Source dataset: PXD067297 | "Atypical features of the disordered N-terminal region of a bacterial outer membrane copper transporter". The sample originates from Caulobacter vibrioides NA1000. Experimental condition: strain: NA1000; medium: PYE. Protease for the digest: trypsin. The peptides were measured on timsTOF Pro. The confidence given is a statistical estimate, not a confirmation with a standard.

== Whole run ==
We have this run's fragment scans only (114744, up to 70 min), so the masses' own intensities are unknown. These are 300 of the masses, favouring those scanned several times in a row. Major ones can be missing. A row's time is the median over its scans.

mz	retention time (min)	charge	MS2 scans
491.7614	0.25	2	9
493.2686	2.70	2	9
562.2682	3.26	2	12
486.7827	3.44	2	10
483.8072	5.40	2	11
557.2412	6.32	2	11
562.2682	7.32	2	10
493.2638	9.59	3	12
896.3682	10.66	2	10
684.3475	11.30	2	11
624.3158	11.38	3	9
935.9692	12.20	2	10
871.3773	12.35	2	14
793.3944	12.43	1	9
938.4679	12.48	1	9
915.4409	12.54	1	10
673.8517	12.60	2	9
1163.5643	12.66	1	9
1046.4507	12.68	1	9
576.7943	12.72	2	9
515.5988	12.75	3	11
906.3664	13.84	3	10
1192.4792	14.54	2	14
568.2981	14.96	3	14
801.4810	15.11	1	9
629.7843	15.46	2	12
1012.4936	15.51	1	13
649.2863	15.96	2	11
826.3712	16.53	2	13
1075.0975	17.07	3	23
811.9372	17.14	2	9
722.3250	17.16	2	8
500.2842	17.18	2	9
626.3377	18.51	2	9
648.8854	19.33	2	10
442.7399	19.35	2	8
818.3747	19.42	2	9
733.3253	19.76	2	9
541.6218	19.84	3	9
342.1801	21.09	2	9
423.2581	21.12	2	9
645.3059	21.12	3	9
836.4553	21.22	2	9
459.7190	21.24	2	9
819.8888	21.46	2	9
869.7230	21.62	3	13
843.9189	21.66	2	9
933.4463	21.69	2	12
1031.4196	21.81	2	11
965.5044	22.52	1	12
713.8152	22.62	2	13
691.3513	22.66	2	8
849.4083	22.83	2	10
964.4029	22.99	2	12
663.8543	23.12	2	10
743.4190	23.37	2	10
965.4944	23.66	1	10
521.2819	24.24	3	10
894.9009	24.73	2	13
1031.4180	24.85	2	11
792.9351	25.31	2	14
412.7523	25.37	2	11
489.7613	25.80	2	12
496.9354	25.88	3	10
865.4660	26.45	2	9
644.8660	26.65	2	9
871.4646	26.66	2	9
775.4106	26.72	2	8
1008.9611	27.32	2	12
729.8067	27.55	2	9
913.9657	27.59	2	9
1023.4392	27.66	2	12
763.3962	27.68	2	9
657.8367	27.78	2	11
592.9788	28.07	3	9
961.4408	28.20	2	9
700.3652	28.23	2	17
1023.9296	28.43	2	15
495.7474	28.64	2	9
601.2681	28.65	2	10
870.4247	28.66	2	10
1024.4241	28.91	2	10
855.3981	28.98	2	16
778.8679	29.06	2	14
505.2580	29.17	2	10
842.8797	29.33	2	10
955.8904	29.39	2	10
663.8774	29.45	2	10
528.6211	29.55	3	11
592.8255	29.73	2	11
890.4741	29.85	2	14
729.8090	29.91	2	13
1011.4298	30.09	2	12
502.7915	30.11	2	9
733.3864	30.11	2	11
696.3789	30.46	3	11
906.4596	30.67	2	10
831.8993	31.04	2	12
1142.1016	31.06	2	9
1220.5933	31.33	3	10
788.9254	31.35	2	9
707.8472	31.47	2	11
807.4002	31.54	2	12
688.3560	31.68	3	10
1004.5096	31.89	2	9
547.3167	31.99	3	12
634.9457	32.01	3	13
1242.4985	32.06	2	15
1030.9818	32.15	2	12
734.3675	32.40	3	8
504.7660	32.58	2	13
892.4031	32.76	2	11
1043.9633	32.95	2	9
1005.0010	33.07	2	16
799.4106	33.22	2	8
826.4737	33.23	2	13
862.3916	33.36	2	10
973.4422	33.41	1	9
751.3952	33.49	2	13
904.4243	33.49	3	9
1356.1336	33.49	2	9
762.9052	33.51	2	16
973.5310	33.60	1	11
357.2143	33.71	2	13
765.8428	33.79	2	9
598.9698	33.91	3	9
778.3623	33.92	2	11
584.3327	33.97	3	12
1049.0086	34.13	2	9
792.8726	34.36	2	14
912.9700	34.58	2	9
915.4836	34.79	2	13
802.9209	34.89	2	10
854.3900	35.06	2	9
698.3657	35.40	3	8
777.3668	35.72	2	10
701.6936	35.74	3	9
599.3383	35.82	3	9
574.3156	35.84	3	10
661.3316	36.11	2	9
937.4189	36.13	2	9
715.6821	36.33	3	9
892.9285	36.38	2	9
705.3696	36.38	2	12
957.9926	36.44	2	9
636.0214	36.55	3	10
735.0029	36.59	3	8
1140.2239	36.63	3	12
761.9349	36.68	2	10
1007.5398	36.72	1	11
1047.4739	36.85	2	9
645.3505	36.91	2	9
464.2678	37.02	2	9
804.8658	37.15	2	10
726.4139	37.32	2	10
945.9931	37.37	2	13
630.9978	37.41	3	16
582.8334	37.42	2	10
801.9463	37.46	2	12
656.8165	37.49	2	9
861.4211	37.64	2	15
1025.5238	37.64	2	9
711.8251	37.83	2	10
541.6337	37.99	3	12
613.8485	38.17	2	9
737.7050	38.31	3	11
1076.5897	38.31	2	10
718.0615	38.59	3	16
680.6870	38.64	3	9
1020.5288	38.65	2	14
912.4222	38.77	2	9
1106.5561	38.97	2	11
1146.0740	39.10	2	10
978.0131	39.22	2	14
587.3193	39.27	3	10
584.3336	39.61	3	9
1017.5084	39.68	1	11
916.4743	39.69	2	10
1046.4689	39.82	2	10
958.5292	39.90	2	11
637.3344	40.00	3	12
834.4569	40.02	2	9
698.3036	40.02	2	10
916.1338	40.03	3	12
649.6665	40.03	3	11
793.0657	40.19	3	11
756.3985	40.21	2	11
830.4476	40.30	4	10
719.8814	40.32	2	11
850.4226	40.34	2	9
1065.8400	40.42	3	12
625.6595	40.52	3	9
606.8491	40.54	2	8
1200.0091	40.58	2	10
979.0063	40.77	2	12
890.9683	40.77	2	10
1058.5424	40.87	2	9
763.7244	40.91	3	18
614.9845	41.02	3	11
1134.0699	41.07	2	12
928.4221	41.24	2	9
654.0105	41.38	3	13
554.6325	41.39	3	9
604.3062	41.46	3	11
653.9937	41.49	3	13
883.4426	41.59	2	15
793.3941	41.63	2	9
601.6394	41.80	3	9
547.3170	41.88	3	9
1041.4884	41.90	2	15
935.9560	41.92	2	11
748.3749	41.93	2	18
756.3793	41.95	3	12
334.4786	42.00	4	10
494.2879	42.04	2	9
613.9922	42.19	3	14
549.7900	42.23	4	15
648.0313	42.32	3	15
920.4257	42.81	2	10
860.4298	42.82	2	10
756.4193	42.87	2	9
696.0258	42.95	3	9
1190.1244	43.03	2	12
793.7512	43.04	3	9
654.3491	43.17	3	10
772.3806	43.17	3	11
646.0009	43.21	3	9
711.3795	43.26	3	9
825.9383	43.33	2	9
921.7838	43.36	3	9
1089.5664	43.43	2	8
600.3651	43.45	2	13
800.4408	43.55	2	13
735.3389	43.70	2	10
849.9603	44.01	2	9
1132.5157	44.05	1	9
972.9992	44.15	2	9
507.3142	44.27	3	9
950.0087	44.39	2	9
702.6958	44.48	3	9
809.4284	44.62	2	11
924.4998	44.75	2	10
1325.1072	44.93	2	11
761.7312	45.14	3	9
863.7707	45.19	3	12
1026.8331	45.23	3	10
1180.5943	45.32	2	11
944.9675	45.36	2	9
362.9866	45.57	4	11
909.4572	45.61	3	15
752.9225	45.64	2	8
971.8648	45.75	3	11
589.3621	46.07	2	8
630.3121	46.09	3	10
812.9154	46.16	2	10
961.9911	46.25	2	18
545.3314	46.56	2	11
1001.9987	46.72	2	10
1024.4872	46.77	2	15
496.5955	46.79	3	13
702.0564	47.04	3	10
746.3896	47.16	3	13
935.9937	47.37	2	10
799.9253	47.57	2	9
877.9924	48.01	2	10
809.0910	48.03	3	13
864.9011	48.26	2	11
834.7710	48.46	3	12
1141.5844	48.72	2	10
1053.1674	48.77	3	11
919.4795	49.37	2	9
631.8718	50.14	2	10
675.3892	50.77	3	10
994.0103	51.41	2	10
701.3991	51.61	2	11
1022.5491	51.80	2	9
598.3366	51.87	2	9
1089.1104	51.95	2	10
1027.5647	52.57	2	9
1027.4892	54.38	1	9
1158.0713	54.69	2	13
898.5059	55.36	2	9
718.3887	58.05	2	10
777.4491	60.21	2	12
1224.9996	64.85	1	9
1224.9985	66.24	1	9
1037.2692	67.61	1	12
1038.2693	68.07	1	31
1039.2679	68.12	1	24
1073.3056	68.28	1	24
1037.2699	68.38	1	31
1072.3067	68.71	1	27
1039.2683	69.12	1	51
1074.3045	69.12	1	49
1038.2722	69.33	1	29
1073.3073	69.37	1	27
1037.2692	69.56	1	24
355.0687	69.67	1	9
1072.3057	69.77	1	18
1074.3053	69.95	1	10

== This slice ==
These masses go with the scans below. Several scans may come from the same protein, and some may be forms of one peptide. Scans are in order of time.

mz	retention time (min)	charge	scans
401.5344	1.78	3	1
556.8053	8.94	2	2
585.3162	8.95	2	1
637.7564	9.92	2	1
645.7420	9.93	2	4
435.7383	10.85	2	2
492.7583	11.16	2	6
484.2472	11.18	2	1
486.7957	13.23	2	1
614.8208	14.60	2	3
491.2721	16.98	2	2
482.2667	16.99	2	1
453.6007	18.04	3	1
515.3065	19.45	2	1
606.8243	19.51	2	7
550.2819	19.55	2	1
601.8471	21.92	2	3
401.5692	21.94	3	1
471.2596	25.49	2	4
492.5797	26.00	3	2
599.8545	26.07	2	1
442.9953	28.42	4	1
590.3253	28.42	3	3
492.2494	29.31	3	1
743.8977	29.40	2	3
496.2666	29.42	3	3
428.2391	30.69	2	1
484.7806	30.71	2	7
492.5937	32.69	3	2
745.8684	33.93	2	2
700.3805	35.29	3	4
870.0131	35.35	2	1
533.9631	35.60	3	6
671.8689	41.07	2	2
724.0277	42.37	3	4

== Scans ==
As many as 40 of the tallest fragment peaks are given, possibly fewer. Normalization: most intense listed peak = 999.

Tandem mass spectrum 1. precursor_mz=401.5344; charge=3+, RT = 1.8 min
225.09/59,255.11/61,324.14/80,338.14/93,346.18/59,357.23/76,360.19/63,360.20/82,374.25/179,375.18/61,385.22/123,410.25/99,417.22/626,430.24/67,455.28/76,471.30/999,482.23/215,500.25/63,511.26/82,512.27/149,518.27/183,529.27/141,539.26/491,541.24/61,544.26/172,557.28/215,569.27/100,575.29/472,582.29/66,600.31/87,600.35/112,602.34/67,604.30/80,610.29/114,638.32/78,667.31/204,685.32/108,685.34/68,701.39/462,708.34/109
Hits:
  EVRDGAGTGNAR - 0.99
Interpreted peaks: 357.23 a3 | 360.20 y3 | 385.22 b3 | 417.22 y4 | 482.23 b4-H2O | 500.25 b4 | 518.27 y5 | 529.27 a5 | 539.26 b5-H2O | 557.28 b5 | 575.29 y6 | 610.29 b6-H2O | 667.31 b7-H2O | 685.32 b7 | 685.34 y8-H2O

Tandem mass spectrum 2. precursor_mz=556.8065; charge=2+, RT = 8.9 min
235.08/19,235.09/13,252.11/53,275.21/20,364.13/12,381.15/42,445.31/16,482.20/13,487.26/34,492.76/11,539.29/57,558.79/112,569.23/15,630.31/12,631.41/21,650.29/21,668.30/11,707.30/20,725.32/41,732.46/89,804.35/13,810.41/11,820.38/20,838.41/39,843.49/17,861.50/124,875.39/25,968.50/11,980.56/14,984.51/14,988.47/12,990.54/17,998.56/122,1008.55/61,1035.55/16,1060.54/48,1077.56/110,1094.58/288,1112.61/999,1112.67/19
Hits:
  NHETSVGLKK - 0.99
Interpreted peaks: 235.08 b2-NH3 | 252.11 b2 | 275.21 y2 | 364.13 b3-NH3 | 381.15 b3 | 445.31 y4 | 482.20 b4 | 569.23 b5 | 631.41 y6 | 650.29 b6-H2O | 668.30 b6 | 725.32 b7 | 732.46 y7 | 810.41 a8 | 838.41 b8 | 843.49 y8-H2O | 861.50 y8 | 980.56 y9-H2O | 998.56 y9 | 1112.61 precursor

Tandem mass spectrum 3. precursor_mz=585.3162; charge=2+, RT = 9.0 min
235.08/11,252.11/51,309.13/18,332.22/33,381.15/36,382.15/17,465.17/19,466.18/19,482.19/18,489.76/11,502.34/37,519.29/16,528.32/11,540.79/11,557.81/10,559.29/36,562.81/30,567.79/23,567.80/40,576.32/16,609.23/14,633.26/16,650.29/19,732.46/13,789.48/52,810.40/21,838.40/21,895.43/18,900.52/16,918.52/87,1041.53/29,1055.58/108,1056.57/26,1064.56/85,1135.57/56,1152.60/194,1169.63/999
Against scan 2, the neutral mass is about 57.02 Da heavier. Shared peaks include scan 2's b2, b3, b4 and b8. Moved by the same mass: scan 2's y2 to 332.22, y4 to 502.34, y7 to 789.48, y8 to 918.52, y9 to 1055.58.
Hits:
  NHETSVGLK[Carbamidomethyl]K - 0.70
  NHETSVGLKK[Carbamidomethyl] - 0.05
  anything else - 0.25
These differ only in where the modification sits.
Interpreted peaks for the first candidate: 235.08 b2-NH3 | 252.11 b2 | 332.22 y2 | 381.15 b3 | 465.17 b4-NH3 | 482.19 b4 | 502.34 y4 | 519.29 y9-H2O^2 | 576.32 precursor-H2O^2 | 650.29 b6-H2O | 789.48 y7 | 838.40 b8 | 900.52 y8-H2O | 918.52 y8 | 1055.58 y9 | 1169.63 precursor

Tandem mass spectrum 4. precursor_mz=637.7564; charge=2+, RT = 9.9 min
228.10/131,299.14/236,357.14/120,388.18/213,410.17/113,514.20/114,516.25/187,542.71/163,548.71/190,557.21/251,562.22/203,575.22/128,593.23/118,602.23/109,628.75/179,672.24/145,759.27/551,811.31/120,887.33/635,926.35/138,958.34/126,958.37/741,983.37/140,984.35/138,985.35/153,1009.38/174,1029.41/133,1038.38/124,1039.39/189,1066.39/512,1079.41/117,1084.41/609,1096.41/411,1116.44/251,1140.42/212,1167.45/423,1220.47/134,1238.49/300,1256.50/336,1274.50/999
Hits:
  ASSAAQSDAGDTTA with a sodium ion in place of a proton (+21.982 Da) (unlocalised) - 0.90
Interpreted peaks: 228.10 b3-H2O | 299.14 b4-H2O | 388.18 b5 | 516.25 b6 | 628.75 precursor-H2O^2 | 672.24 y7 | 759.27 y8 | 811.31 b9 | 887.33 y9 | 958.37 y10 | 983.37 b11 | 1029.41 y11 | 1066.39 b12-H2O | 1084.41 b12 | 1116.44 y12 | 1167.45 b13-H2O

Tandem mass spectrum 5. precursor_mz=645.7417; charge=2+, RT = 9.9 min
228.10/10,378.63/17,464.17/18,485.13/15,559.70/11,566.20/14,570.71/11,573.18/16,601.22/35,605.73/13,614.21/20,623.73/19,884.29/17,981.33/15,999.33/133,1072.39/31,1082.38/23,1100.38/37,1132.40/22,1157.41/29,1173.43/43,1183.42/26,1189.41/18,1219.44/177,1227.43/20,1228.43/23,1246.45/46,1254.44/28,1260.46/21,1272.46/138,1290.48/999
Hits:
  ASSAAQSDAGDTTA + a calcium ion in place of two protons (+37.947 Da) (site open) - 0.40
  anything else - 0.60
Interpreted peaks: 228.10 b3-H2O | 884.29 b10 | 981.33 b11-H2O | 999.33 b11 | 1072.39 a12 | 1082.38 b12-H2O | 1100.38 b12 | 1132.40 y12 | 1183.42 b13-H2O | 1219.44 y13 | 1290.48 precursor

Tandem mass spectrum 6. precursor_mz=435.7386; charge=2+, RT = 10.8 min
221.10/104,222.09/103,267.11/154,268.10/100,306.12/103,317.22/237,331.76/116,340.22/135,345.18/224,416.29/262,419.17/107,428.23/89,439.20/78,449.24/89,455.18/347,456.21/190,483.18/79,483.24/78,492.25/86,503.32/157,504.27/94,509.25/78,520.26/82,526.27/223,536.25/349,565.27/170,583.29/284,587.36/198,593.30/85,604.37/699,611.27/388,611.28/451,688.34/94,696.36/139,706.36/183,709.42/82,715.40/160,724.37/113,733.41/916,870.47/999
Hits:
  HETSVGLK - 0.99
Interpreted peaks: 267.11 b2 | 317.22 y3 | 345.18 internal TSVG | 416.29 y4 | 455.18 b4 | 503.32 y5 | 536.25 b5-H2O | 583.29 a6 | 604.37 y6 | 611.28 b6 | 706.36 b7-H2O | 715.40 y7-H2O | 733.41 y7 | 870.47 precursor

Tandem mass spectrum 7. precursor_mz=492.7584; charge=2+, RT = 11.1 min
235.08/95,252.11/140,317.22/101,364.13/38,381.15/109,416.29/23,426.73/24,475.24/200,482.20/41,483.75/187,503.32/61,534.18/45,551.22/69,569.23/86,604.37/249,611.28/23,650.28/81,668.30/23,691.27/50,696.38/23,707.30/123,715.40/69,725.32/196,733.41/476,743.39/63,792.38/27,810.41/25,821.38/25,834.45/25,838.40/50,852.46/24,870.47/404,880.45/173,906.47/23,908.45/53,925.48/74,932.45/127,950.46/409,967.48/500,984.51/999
Relative to scan 6, the neutral mass is about 114.04 Da heavier. Recurring here: scan 6's y3, y4, y5, y6 and y7. Moved by the same mass: that scan's b2 to 381.15 (b3 here), b4 to 569.23 (b5 here), b6 to 725.32 (b7 here).
Hits:
  NHETSVGLK - 0.99
Interpreted peaks: 235.08 b2-NH3 | 252.11 b2 | 317.22 y3 | 364.13 b3-NH3 | 381.15 b3 | 416.29 y4 | 426.73 y8-H2O^2 | 482.20 b4 | 503.32 y5 | 551.22 b5-H2O | 569.23 b5 | 604.37 y6 | 650.28 b6-H2O | 668.30 b6 | 715.40 y7-H2O | 725.32 b7 | 733.41 y7 | 810.41 a8 | 821.38 b8-NH3 | 838.40 b8 | 852.46 y8-H2O | 870.47 y8 | 984.51 precursor

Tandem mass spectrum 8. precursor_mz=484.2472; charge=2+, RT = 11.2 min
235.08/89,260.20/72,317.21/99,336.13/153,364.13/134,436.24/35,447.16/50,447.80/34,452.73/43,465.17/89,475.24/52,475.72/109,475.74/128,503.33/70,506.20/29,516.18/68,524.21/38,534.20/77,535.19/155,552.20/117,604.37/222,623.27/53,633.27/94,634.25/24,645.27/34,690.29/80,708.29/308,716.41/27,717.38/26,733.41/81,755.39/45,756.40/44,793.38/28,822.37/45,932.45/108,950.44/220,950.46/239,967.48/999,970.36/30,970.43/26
Relative to scan 7, the neutral mass is about 17.02 Da lighter. The peaks in common include scan 7's y3, y5, y6 and y7. Moved by the same mass: that scan's b2 to 235.08, b3 to 364.13, b4 to 465.17, b5 to 552.20, b7 to 708.29.
Hits:
  N[Ammonia-loss]HETSVGLK - 0.75
  anything else - 0.25
Interpreted peaks: 235.08 b2 | 260.20 y2 | 317.21 y3 | 336.13 a3 | 364.13 b3 | 447.16 b4-H2O | 465.17 b4 | 475.24 precursor-H2O^2 | 475.74 precursor-NH3^2 | 503.33 y5 | 534.20 b5-H2O | 535.19 b5-NH3 | 552.20 b5 | 604.37 y6 | 633.27 b6-H2O | 634.25 b6-NH3 | 690.29 b7-H2O | 708.29 b7 | 733.41 y7 | 967.48 precursor

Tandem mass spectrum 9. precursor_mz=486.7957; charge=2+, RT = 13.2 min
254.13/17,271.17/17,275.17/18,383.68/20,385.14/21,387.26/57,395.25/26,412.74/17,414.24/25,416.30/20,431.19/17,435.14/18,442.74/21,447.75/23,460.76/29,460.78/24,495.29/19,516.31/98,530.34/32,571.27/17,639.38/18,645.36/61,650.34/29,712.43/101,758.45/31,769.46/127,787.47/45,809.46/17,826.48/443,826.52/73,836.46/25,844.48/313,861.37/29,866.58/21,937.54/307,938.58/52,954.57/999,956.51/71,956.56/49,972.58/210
Hits:
  KGGTLEVIR - 0.98
Interpreted peaks: 271.17 y2-NH3 | 387.26 y3 | 414.24 y8-NH3^2 | 516.31 y4 | 712.43 y6-H2O | 769.46 y7-H2O | 787.47 y7 | 826.48 y8-H2O | 844.48 y8 | 972.58 precursor

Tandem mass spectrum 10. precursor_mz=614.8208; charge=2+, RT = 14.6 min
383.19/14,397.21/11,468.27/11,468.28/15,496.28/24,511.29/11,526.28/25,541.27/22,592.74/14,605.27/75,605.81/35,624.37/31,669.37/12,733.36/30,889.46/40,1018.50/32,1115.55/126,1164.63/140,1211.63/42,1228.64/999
Hits:
  LPEGVKPAM[Oxidation]DR - 0.99
Interpreted peaks: 383.19 internal PEGV | 397.21 b4 | 468.28 a5 | 496.28 b5 | 511.29 internal PEGVK | 541.27 y5-CH4SO | 605.27 y5 | 605.81 precursor-H2O^2 | 624.37 b6 | 669.37 y6-CH4SO | 733.36 y6 | 889.46 y8 | 1018.50 y9 | 1115.55 y10 | 1228.64 precursor

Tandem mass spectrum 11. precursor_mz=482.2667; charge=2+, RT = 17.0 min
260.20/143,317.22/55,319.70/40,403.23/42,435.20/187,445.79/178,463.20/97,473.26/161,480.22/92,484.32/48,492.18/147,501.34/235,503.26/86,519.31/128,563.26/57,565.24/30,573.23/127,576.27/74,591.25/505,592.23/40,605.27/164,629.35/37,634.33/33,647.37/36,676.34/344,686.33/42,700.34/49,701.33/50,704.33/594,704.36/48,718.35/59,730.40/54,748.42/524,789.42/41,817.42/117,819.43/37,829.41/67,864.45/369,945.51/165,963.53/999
Hits:
  VD[Dehydrated]EHQLIK - 0.50
  VDE[Dehydrated]HQLIK - 0.40
These differ only in where the modification sits.
Interpreted peaks for the first candidate: 260.20 y2 | 319.70 y5^2 | 435.20 a4 | 463.20 b4 | 473.26 precursor-H2O^2 | 484.32 y4-NH3 | 501.34 y4 | 563.26 a5 | 573.23 b5-H2O | 591.25 b5 | 676.34 a6 | 686.33 b6-H2O | 704.33 b6 | 789.42 a7 | 817.42 b7 | 864.45 y7 | 963.53 precursor

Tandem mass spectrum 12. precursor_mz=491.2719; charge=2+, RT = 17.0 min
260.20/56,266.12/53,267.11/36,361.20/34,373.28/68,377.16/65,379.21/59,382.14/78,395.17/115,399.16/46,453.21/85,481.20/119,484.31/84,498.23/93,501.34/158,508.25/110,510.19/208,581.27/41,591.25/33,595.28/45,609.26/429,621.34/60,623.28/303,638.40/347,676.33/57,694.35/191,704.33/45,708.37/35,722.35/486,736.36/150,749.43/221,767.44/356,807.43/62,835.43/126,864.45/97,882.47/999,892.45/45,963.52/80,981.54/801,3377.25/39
Hits:
  VDEHQLIK - 0.99
Interpreted peaks: 260.20 y2 | 266.12 internal HQ | 267.11 internal EH | 373.28 y3 | 377.16 internal EHQ-H2O | 379.21 internal HQL | 382.14 internal DEH | 395.17 internal EHQ | 453.21 a4 | 481.20 b4 | 484.31 y4-NH3 | 501.34 y4 | 508.25 internal EHQL | 510.19 internal DEHQ | 581.27 a5 | 591.25 b5-H2O | 609.26 b5 | 638.40 y5 | 694.35 a6 | 704.33 b6-H2O | 722.35 b6 | 749.43 y6-H2O | 767.44 y6 | 807.43 a7 | 835.43 b7 | 882.47 y7 | 981.54 precursor

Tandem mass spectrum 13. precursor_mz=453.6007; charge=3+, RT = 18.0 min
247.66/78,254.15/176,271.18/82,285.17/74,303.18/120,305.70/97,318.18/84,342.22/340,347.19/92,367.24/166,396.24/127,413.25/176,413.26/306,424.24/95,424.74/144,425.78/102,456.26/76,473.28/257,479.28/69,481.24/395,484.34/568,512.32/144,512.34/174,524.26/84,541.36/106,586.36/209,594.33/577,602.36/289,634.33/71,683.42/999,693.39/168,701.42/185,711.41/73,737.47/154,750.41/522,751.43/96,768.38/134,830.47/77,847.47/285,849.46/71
Hits:
  RAGKVPGVLYGGGK - 0.99
Interpreted peaks: 247.66 b5-H2O^2 | 254.15 internal VPG | 285.17 b3 | 318.18 y4 | 396.24 b4-NH3 | 413.26 b4 | 424.24 y9^2 | 481.24 y5 | 484.34 a5 | 512.34 b5 | 594.33 y6 | 693.39 y7 | 750.41 y8 | 847.47 y9

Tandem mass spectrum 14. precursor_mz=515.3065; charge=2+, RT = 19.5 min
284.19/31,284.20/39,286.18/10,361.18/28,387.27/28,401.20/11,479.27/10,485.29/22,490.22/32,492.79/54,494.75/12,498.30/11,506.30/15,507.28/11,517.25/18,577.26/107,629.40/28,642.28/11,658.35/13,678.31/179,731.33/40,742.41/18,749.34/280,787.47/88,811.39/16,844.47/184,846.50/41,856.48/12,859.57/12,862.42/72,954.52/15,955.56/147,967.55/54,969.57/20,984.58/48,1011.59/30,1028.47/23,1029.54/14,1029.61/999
Hits:
  K[Carbamidomethyl]GGTLEVIR - 0.35
  anything else - 0.65
Interpreted peaks: 387.27 y3 | 498.30 y4-H2O | 506.30 precursor-H2O^2 | 629.40 y5 | 742.41 b7 | 787.47 y7 | 1029.61 precursor

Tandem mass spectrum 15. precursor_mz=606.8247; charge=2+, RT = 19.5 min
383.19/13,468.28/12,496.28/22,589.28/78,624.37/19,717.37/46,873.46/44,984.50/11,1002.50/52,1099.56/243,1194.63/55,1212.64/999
Relative to scan 10, this peptide measures about 15.99 Da lighter. The peaks in common include scan 10's b5 and b6. Moved by the same mass: scan 10's y5 to 589.28, y6 to 717.37, y8 to 873.46, y9 to 1002.50, y10 to 1099.56.
Hits:
  LPEGVKPAMDR - 0.99
Interpreted peaks: 383.19 internal PEGV | 468.28 a5 | 496.28 b5 | 589.28 y5 | 624.37 b6 | 717.37 y6 | 873.46 y8 | 984.50 y9-H2O | 1002.50 y9 | 1099.56 y10 | 1212.64 precursor

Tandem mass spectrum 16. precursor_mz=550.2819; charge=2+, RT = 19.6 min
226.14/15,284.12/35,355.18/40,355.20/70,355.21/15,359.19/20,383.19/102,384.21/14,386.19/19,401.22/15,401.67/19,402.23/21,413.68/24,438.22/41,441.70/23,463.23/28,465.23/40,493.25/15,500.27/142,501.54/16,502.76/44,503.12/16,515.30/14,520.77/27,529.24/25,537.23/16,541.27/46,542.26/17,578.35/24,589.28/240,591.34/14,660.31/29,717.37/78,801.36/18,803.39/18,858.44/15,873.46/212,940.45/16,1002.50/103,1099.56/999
Relative to scan 15, the neutral mass is about 113.09 Da lighter. Recurring here: that scan's y5, y6, y8 and y9. Shifted by that mass: that scan's b5 to 383.19 (b4 here).
Hits:
  PEGVKPAMDR - 0.99
Interpreted peaks: 284.12 b3 | 355.20 a4 | 359.19 y6^2 | 383.19 b4 | 463.23 b9^2 | 541.27 precursor-H2O^2 | 589.28 y5 | 717.37 y6 | 873.46 y8 | 1002.50 y9 | 1099.56 precursor

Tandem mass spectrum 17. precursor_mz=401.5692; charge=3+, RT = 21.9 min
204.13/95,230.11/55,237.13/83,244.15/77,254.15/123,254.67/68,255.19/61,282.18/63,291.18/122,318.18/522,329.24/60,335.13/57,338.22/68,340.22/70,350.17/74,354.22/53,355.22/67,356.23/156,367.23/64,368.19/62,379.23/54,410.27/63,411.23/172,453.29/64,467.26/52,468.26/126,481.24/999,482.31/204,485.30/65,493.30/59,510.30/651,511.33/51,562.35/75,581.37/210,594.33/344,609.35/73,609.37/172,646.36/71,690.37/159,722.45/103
Relative to scan 13, the neutral mass is about 156.09 Da lighter. Recurring here: scan 13's y4, y5 and y6.
Hits:
  AGKVPGVLYGGGK - 0.99
Interpreted peaks: 204.13 y2 | 254.15 internal VPG | 318.18 y4 | 335.13 internal YGGG | 338.22 b4-H2O | 356.23 b4 | 367.23 internal PGVL | 453.29 b5 | 481.24 y5 | 482.31 a6 | 510.30 b6 | 581.37 a7 | 594.33 y6 | 609.37 b7 | 722.45 b8

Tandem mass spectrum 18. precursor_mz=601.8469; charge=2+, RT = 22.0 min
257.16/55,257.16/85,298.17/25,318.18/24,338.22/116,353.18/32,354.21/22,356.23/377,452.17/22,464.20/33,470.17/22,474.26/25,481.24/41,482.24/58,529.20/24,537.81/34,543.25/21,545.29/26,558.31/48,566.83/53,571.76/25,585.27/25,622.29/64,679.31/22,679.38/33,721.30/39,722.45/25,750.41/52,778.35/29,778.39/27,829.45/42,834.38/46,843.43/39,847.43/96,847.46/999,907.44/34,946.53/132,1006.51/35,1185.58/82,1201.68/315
Same neutral mass as scan 17, at another charge and at about the same time. The peaks in common include that scan's b4, b8, y4 and y5.
Hits:
  AGKVPGVLYGGGK - 0.99
Interpreted peaks: 257.16 b3 | 318.18 y4 | 338.22 b4-H2O | 356.23 b4 | 481.24 y5 | 537.81 y11^2 | 722.45 b8 | 750.41 y8 | 847.46 y9 | 946.53 y10

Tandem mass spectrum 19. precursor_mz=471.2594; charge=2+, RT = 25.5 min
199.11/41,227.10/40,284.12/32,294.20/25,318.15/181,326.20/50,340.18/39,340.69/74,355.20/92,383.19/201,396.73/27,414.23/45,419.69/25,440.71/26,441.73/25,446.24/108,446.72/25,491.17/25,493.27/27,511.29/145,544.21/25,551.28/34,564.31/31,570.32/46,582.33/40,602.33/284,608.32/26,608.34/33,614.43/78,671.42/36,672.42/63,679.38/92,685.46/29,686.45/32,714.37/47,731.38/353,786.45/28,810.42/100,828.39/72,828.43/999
Relative to scan 15, this peptide measures about 271.13 Da lighter. Moved by the same mass: that scan's y5 to 318.15 (y3 here), y6 to 446.24 (y4 here), y8 to 602.33 (y6 here), y9 to 731.38 (y7 here), y10 to 828.43 (y8 here).
Hits:
  LPEGVKPAM - 0.99
Interpreted peaks: 199.11 internal PE-CO | 227.10 internal PE | 284.12 internal PEG | 318.15 y3 | 340.18 b3 | 383.19 internal PEGV | 396.73 b8^2 | 414.23 internal EGVK | 446.24 y4 | 511.29 internal PEGVK | 602.33 y6 | 608.34 internal PEGVKP | 731.38 y7 | 810.42 y8-H2O | 828.43 y8

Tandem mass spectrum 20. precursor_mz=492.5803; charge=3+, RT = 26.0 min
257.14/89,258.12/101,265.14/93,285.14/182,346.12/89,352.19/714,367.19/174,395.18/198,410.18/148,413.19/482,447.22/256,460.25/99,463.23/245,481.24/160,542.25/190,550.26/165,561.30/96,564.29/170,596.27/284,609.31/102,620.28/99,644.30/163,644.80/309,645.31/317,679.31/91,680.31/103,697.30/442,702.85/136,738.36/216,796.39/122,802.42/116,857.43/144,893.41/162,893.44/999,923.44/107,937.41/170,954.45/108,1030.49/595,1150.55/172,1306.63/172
Hits:
  AVQFHPVTDEPVH - 0.99
Interpreted peaks: 346.12 internal TDE | 352.19 y3 | 413.19 internal QFH | 447.22 y8^2 | 463.23 y4-H2O | 481.24 y4 | 596.27 y5 | 644.30 y11-H2O^2 | 644.80 y11-NH3^2 | 645.31 y11-NH3^2+i | 679.31 y6-H2O | 697.30 y6 | 702.85 y12^2 | 738.36 precursor^2 | 796.39 y7 | 893.44 y8 | 1030.49 y9

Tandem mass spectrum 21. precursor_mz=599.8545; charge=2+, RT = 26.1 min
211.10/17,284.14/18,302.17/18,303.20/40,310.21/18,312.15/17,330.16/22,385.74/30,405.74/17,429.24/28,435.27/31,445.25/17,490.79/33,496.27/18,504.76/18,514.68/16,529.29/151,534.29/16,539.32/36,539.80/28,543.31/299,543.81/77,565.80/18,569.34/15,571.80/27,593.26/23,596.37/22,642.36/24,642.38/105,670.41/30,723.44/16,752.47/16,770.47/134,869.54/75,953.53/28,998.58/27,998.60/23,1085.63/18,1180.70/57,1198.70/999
Hits:
  ISEVKLPEGVK - 0.99
Interpreted peaks: 302.17 a3 | 303.20 y3 | 312.15 b3-H2O | 385.74 y7^2 | 429.24 b4 | 435.27 y8^2 | 490.79 y9-H2O^2 | 529.29 y5 | 539.32 b5-H2O | 543.31 y10^2 | 642.38 y6 | 670.41 b6 | 752.47 y7-H2O | 770.47 y7 | 869.54 y8 | 953.53 b9 | 998.58 y9 | 1085.63 y10 | 1198.70 precursor

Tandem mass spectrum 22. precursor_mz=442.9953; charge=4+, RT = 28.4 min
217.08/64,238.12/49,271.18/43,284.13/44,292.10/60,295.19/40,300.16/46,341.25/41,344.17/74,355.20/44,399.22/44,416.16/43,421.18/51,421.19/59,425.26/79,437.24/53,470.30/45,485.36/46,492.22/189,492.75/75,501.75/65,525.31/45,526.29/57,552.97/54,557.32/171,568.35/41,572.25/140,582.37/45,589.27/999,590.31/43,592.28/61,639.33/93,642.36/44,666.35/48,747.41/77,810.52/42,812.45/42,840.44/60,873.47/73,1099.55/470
Against scan 15, the neutral mass is about 556.32 Da heavier. The peaks in common include scan 15's y5, y8 and y10.
Hits:
  ISEVKLPEGVKPAMDR - 0.90
Interpreted peaks: 217.08 internal SE | 421.19 y3 | 437.24 y8^2 | 470.30 internal EVKL | 492.22 y4 | 492.75 y9-H2O^2 | 501.75 y9^2 | 557.32 b5 | 572.25 y5-NH3 | 589.27 y5 | 873.47 y8 | 1099.55 y10

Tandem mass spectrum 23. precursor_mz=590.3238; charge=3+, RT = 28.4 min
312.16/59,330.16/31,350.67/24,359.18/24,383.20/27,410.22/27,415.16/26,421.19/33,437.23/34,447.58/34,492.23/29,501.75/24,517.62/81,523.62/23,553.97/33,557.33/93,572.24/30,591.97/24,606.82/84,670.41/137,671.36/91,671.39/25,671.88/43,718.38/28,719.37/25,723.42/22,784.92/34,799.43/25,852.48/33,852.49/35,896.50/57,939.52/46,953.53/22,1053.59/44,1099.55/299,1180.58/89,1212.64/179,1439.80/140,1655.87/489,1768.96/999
Same neutral mass as scan 22, at another charge and at about the same time. Shared peaks include that scan's b5, y3, y4, y8^2, y9^2 and y10.
Hits:
  ISEVKLPEGVKPAMDR - 0.99
Interpreted peaks: 312.16 b3-H2O | 330.16 b3 | 350.67 y6-NH3^2 | 359.18 y6^2 | 415.16 internal PAMD | 421.19 y3 | 437.23 y8^2 | 492.23 y4 | 501.75 y9^2 | 523.62 y14^3 | 557.33 b5 | 572.24 y5-NH3 | 606.82 y11^2 | 670.41 b6 | 784.92 y14^2 | 799.43 y7-NH3 | 896.50 b8 | 953.53 b9 | 1099.55 y10 | 1212.64 y11 | 1439.80 y13 | 1655.87 y15 | 1768.96 precursor

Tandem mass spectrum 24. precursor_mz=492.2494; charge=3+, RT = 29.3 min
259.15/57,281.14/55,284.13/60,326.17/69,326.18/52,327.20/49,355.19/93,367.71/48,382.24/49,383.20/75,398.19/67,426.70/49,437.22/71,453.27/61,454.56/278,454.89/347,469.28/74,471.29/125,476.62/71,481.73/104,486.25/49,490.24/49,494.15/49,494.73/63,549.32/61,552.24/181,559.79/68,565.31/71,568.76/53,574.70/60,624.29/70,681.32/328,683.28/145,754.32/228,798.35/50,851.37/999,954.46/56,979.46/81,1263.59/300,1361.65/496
Against scan 15, the neutral mass is about 262.09 Da heavier. Shifted by that mass: scan 15's y5 to 851.37 (y7 here), y6 to 979.46 (y8 here), y10 to 1361.65 (y12 here).
Hits:
  LPEGVKPAMDRDF - 0.99
Interpreted peaks: 437.22 y3 | 454.56 y12^3 | 454.89 y12^3+i | 481.73 y8-NH3^2 | 486.25 precursor-H2O^3 | 490.24 y8^2 | 552.24 y4 | 624.29 y11-NH3^2 | 681.32 y12^2 | 683.28 y5 | 754.32 y6 | 851.37 y7 | 979.46 y8 | 1361.65 y12

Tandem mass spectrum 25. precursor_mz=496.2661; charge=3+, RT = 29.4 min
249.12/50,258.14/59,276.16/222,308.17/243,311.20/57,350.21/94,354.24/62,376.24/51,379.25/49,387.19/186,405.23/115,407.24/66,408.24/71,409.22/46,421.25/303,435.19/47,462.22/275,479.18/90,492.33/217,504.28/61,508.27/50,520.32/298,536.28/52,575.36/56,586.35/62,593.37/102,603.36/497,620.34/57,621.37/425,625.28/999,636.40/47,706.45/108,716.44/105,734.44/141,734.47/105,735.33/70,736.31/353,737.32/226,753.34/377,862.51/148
Hits:
  LGHLVTLQYGEEK - 0.99
Interpreted peaks: 258.14 y2-H2O | 276.16 y2 | 308.17 b3 | 387.19 y3-H2O | 407.24 internal GHLV | 421.25 b4 | 462.22 y4 | 479.18 internal YGEE | 492.33 a5 | 504.28 b9-H2O^2 | 520.32 b5 | 603.36 b6-H2O | 621.37 b6 | 625.28 y5 | 706.45 a7 | 716.44 b7-H2O | 734.44 b7 | 735.33 y6-H2O | 736.31 y6-NH3 | 753.34 y6 | 862.51 b8

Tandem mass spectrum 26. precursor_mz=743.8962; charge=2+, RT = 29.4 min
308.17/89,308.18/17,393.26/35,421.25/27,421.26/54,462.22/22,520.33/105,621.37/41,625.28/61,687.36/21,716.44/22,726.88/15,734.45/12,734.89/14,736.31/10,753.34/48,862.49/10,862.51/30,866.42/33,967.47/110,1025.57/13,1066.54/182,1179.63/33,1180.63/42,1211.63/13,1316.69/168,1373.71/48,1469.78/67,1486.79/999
The same neutral mass as scan 25, at another charge and at about the same time. The peaks in common include scan 25's b4, b5, b6, b7, b8, y4, y5 and y6.
Hits:
  LGHLVTLQYGEEK - 0.99
Interpreted peaks: 308.17 b3 | 393.26 a4 | 421.26 b4 | 462.22 y4 | 520.33 b5 | 621.37 b6 | 625.28 y5 | 687.36 y12^2 | 716.44 b7-H2O | 734.45 b7 | 734.89 precursor-H2O^2 | 736.31 y6-NH3 | 753.34 y6 | 862.51 b8 | 866.42 y7 | 967.47 y8 | 1025.57 b9 | 1066.54 y9 | 1179.63 y10 | 1180.63 y10+i | 1211.63 b11 | 1316.69 y11 | 1373.71 y12 | 1486.79 precursor

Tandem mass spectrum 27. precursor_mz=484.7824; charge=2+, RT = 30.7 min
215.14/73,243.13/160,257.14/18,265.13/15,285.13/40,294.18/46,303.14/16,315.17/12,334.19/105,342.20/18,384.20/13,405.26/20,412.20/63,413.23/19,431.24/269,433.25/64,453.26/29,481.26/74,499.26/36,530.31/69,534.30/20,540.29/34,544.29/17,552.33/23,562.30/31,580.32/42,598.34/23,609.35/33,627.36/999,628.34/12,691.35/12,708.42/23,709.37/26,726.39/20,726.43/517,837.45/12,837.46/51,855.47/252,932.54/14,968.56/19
Hits:
  IEVPVHFK - 0.99
Interpreted peaks: 215.14 a2 | 243.13 b2 | 257.14 internal HF-CO | 285.13 internal HF | 294.18 y2 | 334.19 internal PVH | 342.20 b3 | 384.20 internal VHF | 413.23 y3-H2O | 431.24 y3 | 433.25 internal VPVH | 481.26 internal PVHF | 530.31 y4 | 627.36 y5 | 726.43 y6 | 837.46 y7-H2O | 855.47 y7 | 968.56 precursor

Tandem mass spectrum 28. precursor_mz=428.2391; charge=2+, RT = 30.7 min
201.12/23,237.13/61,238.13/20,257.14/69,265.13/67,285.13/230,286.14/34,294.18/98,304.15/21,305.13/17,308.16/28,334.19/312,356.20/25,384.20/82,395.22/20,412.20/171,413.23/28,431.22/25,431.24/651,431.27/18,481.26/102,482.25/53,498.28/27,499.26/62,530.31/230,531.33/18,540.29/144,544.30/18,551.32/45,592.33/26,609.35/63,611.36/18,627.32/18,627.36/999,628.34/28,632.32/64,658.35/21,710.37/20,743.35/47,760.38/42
Compared with scan 27, this peptide measures about 113.09 Da lighter. Recurring here: that scan's y2, y3, y4 and y5.
Hits:
  EVPVHFK - 0.98
Interpreted peaks: 201.12 a2 | 257.14 internal HF-CO | 285.13 internal HF | 294.18 y2 | 308.16 b3-H2O | 334.19 internal PVH | 384.20 internal VHF | 413.23 y3-H2O | 431.24 y3 | 481.26 internal PVHF | 530.31 y4 | 544.30 b5-H2O | 627.36 y5

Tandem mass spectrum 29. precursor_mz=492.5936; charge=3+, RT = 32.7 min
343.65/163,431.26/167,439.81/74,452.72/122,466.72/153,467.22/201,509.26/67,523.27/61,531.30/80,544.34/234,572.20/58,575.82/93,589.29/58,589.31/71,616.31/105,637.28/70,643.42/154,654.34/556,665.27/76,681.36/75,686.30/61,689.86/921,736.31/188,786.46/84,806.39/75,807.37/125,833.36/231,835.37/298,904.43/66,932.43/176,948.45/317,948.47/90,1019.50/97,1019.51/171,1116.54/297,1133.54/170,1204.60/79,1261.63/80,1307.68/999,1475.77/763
Hits:
  PAMDRDFVIANVK - 0.99
Interpreted peaks: 343.65 b6^2 | 431.26 y4 | 466.72 b8^2 | 523.27 b9^2 | 531.30 y9^2 | 544.34 y5 | 643.42 y6 | 654.34 y11^2 | 681.36 y12-NH3^2 | 686.30 b6 | 689.86 y12^2 | 833.36 b7 | 904.43 a8 | 932.43 b8 | 1116.54 b10 | 1307.68 y11 | 1475.77 precursor

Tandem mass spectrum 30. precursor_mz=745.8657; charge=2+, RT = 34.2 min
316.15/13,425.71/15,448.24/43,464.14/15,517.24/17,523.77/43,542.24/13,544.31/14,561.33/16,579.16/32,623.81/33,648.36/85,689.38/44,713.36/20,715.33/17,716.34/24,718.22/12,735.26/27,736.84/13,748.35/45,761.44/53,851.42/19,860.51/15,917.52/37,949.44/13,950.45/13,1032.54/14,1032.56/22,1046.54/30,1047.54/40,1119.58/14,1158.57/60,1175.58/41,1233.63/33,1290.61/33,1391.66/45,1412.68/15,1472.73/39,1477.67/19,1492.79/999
Hits:
  VTDEPVHFDLYR - 0.90
Interpreted peaks: 316.15 b3 | 425.71 y6^2 | 523.77 y8^2 | 713.36 y5 | 1046.54 y8 | 1158.57 y9-NH3 | 1175.58 y9 | 1290.61 y10 | 1391.66 y11

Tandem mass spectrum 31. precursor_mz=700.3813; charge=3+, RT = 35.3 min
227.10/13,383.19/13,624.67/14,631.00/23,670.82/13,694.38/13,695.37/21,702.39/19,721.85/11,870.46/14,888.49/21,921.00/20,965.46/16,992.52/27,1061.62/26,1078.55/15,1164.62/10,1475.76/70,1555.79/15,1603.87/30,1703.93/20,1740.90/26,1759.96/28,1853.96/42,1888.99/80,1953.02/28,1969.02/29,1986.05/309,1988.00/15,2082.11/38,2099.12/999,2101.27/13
Relative to scan 24, the neutral mass is about 624.40 Da heavier. Moved by the same mass: that scan's y3 to 1061.62 (y9 here), y7 to 1475.76 (y13 here), y8 to 1603.87 (y14 here), y12 to 1986.05 (y18 here).
Hits:
  LPEGVKPAMDRDFVIANVK - 0.99
Interpreted peaks: 383.19 internal PEGV | 694.38 precursor-H2O^3 | 870.46 b16^2 | 1061.62 y9 | 1475.76 y13 | 1555.79 b14 | 1603.87 y14 | 1759.96 y16 | 1853.96 b17 | 1888.99 y17 | 1953.02 b18 | 1969.02 y18-NH3 | 1986.05 y18 | 2099.12 precursor

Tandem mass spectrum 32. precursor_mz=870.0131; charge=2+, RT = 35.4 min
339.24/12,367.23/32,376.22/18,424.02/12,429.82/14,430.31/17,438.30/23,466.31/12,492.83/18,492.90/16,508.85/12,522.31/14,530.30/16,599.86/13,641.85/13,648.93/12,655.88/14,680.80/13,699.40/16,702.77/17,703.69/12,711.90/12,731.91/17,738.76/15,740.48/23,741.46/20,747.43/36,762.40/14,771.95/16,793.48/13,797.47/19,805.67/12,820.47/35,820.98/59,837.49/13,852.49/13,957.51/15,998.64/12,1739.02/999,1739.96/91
Hits:
  VPGVLYGGGKAPVNIAVK - 0.90
Interpreted peaks: 430.31 y4 | 466.31 b5 | 711.90 b15^2 | 740.48 y7 | 747.43 b16^2 | 771.95 y16^2 | 820.47 y17^2 | 820.98 y17^2+i | 1739.02 precursor

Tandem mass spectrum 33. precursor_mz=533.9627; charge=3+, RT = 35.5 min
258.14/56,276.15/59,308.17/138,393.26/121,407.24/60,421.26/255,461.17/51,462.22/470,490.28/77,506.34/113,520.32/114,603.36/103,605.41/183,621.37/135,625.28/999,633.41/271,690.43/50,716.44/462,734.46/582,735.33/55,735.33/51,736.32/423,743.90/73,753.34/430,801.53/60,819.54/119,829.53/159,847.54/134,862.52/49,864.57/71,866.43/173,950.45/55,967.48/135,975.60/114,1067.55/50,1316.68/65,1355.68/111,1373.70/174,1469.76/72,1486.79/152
Compared with scan 26, the neutral mass is about 113.09 Da heavier. Recurring here: that scan's y4, y5, y6, y7, y8, y11 and y12. Moved by the same mass: that scan's b3 to 421.26 (b4 here), b5 to 633.41 (b6 here), b6 to 734.46 (b7 here), b7 to 847.54 (b8 here), b8 to 975.60 (b9 here).
Hits:
  LLGHLVTLQYGEEK - 0.99
Interpreted peaks: 258.14 y2-H2O | 276.15 y2 | 308.17 internal LGH | 393.26 a4 | 407.24 internal GHLV | 421.26 b4 | 462.22 y4 | 605.41 a6 | 625.28 y5 | 633.41 b6 | 716.44 b7-H2O | 734.46 b7 | 735.33 y6-H2O | 736.32 y6-NH3 | 743.90 y13^2 | 753.34 y6 | 819.54 a8 | 829.53 b8-H2O | 847.54 b8 | 866.43 y7 | 950.45 y8-NH3 | 967.48 y8 | 975.60 b9 | 1316.68 y11 | 1355.68 y12-H2O | 1373.70 y12 | 1469.76 y13-NH3 | 1486.79 y13

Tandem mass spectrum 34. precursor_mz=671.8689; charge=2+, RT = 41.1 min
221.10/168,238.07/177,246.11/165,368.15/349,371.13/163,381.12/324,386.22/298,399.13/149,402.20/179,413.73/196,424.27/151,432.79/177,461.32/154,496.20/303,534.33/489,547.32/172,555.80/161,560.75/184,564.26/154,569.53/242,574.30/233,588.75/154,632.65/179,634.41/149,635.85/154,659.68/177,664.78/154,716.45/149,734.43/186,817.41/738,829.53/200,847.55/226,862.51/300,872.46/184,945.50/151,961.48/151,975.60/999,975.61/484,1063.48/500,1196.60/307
Hits:
  LLGHLVTLQYGE - 0.40
  anything else - 0.60
Interpreted peaks: 368.15 y3 | 424.27 b8^2 | 496.20 y4 | 534.33 b5 | 716.45 b7-H2O | 829.53 b8-H2O | 847.55 b8 | 975.60 b9

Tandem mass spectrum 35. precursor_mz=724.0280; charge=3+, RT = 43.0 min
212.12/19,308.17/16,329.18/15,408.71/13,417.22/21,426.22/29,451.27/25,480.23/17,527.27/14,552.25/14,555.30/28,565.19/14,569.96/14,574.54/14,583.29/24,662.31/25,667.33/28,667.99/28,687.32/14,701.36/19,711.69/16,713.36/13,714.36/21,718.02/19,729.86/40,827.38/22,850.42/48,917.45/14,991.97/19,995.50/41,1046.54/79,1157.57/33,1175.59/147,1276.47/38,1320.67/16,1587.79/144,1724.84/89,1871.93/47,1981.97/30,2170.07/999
Relative to scan 30, the neutral mass is about 679.35 Da heavier. Recurring here: scan 30's y5, y8 and y9. Moved by the same mass: scan 30's b3 to 995.50 (b9 here).
Hits:
  AVQFHPVTDEPVHFDLYR - 0.90
Interpreted peaks: 451.27 y3 | 555.30 a5 | 583.29 b5 | 667.33 y16^3 | 687.32 y11-H2O^2 | 713.36 y5 | 718.02 precursor-H2O^3 | 850.42 y6 | 991.97 y16-NH3^2 | 995.50 b9 | 1046.54 y8 | 1157.57 y9-H2O | 1175.59 y9 | 1320.67 b12 | 1587.79 y13 | 1724.84 y14 | 1871.93 y15 | 1981.97 y16-H2O | 2170.07 precursor

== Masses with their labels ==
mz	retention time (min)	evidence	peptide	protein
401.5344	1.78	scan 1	EVRDGAGTGNAR	rplY
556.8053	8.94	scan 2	NHETSVGLKK	rplY
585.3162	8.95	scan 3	NHETSVGLK[Carbamidomethyl]K (uncertain)	rplY, if the peptide is right
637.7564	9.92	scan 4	ASSAAQSDAGDTTA and a sodium ion in place of a proton (+21.982 Da), position not fixed by the fragments	rplY
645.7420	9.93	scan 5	ASSAAQSDAGDTTA plus a calcium ion in place of two protons (+37.947 Da), site not determined (only a guess)	rplY, if the peptide is right
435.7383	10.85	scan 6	HETSVGLK	rplY
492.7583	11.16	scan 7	NHETSVGLK	rplY
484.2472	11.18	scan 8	N[Ammonia-loss]HETSVGLK (uncertain)	rplY, if the peptide is right
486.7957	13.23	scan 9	KGGTLEVIR	rplY
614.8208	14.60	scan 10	LPEGVKPAM[Oxidation]DR	rplY
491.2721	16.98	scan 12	VDEHQLIK	rplY
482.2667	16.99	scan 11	VD[Dehydrated]EHQLIK (site uncertain)	rplY
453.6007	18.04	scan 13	RAGKVPGVLYGGGK	rplY
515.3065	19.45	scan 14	K[Carbamidomethyl]GGTLEVIR (only a guess)	rplY, if the peptide is right
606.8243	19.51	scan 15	LPEGVKPAMDR	rplY
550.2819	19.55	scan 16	PEGVKPAMDR	rplY
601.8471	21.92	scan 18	AGKVPGVLYGGGK	rplY
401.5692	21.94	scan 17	AGKVPGVLYGGGK	rplY
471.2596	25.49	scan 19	LPEGVKPAM	rplY
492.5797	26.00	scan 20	AVQFHPVTDEPVH	rplY
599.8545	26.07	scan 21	ISEVKLPEGVK	rplY
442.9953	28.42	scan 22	ISEVKLPEGVKPAMDR	rplY
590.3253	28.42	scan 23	ISEVKLPEGVKPAMDR	rplY
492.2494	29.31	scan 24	LPEGVKPAMDRDF	rplY
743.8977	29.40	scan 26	LGHLVTLQYGEEK	rplY
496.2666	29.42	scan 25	LGHLVTLQYGEEK	rplY
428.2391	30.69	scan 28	EVPVHFK	rplY
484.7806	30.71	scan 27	IEVPVHFK	rplY
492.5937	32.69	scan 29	PAMDRDFVIANVK	rplY
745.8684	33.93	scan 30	VTDEPVHFDLYR	rplY
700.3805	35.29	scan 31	LPEGVKPAMDRDFVIANVK	rplY
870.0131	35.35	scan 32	VPGVLYGGGKAPVNIAVK	rplY
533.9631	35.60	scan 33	LLGHLVTLQYGEEK	rplY
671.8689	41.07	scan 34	LLGHLVTLQYGE (only a guess)	rplY, if the peptide is right
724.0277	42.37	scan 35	AVQFHPVTDEPVHFDLYR	rplY

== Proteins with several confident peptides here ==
- Scans 1, 2, 4, 6, 7, 9, 10, 11, 12, 13, 15, 16, 17, 18, 19, 20, 21, 22, 23, 24, 25, 26, 27, 28, 29, 30, 31, 32, 33 and 35: 25 peptides of Large ribosomal subunit protein bL25 (rplY, B8GZU9). These scans cover residues 9-20, 24-45, 58-71, 78-129 and 160-197 of its 197 residues. Scans 3, 5, 8, 14 and 34 may belong here too.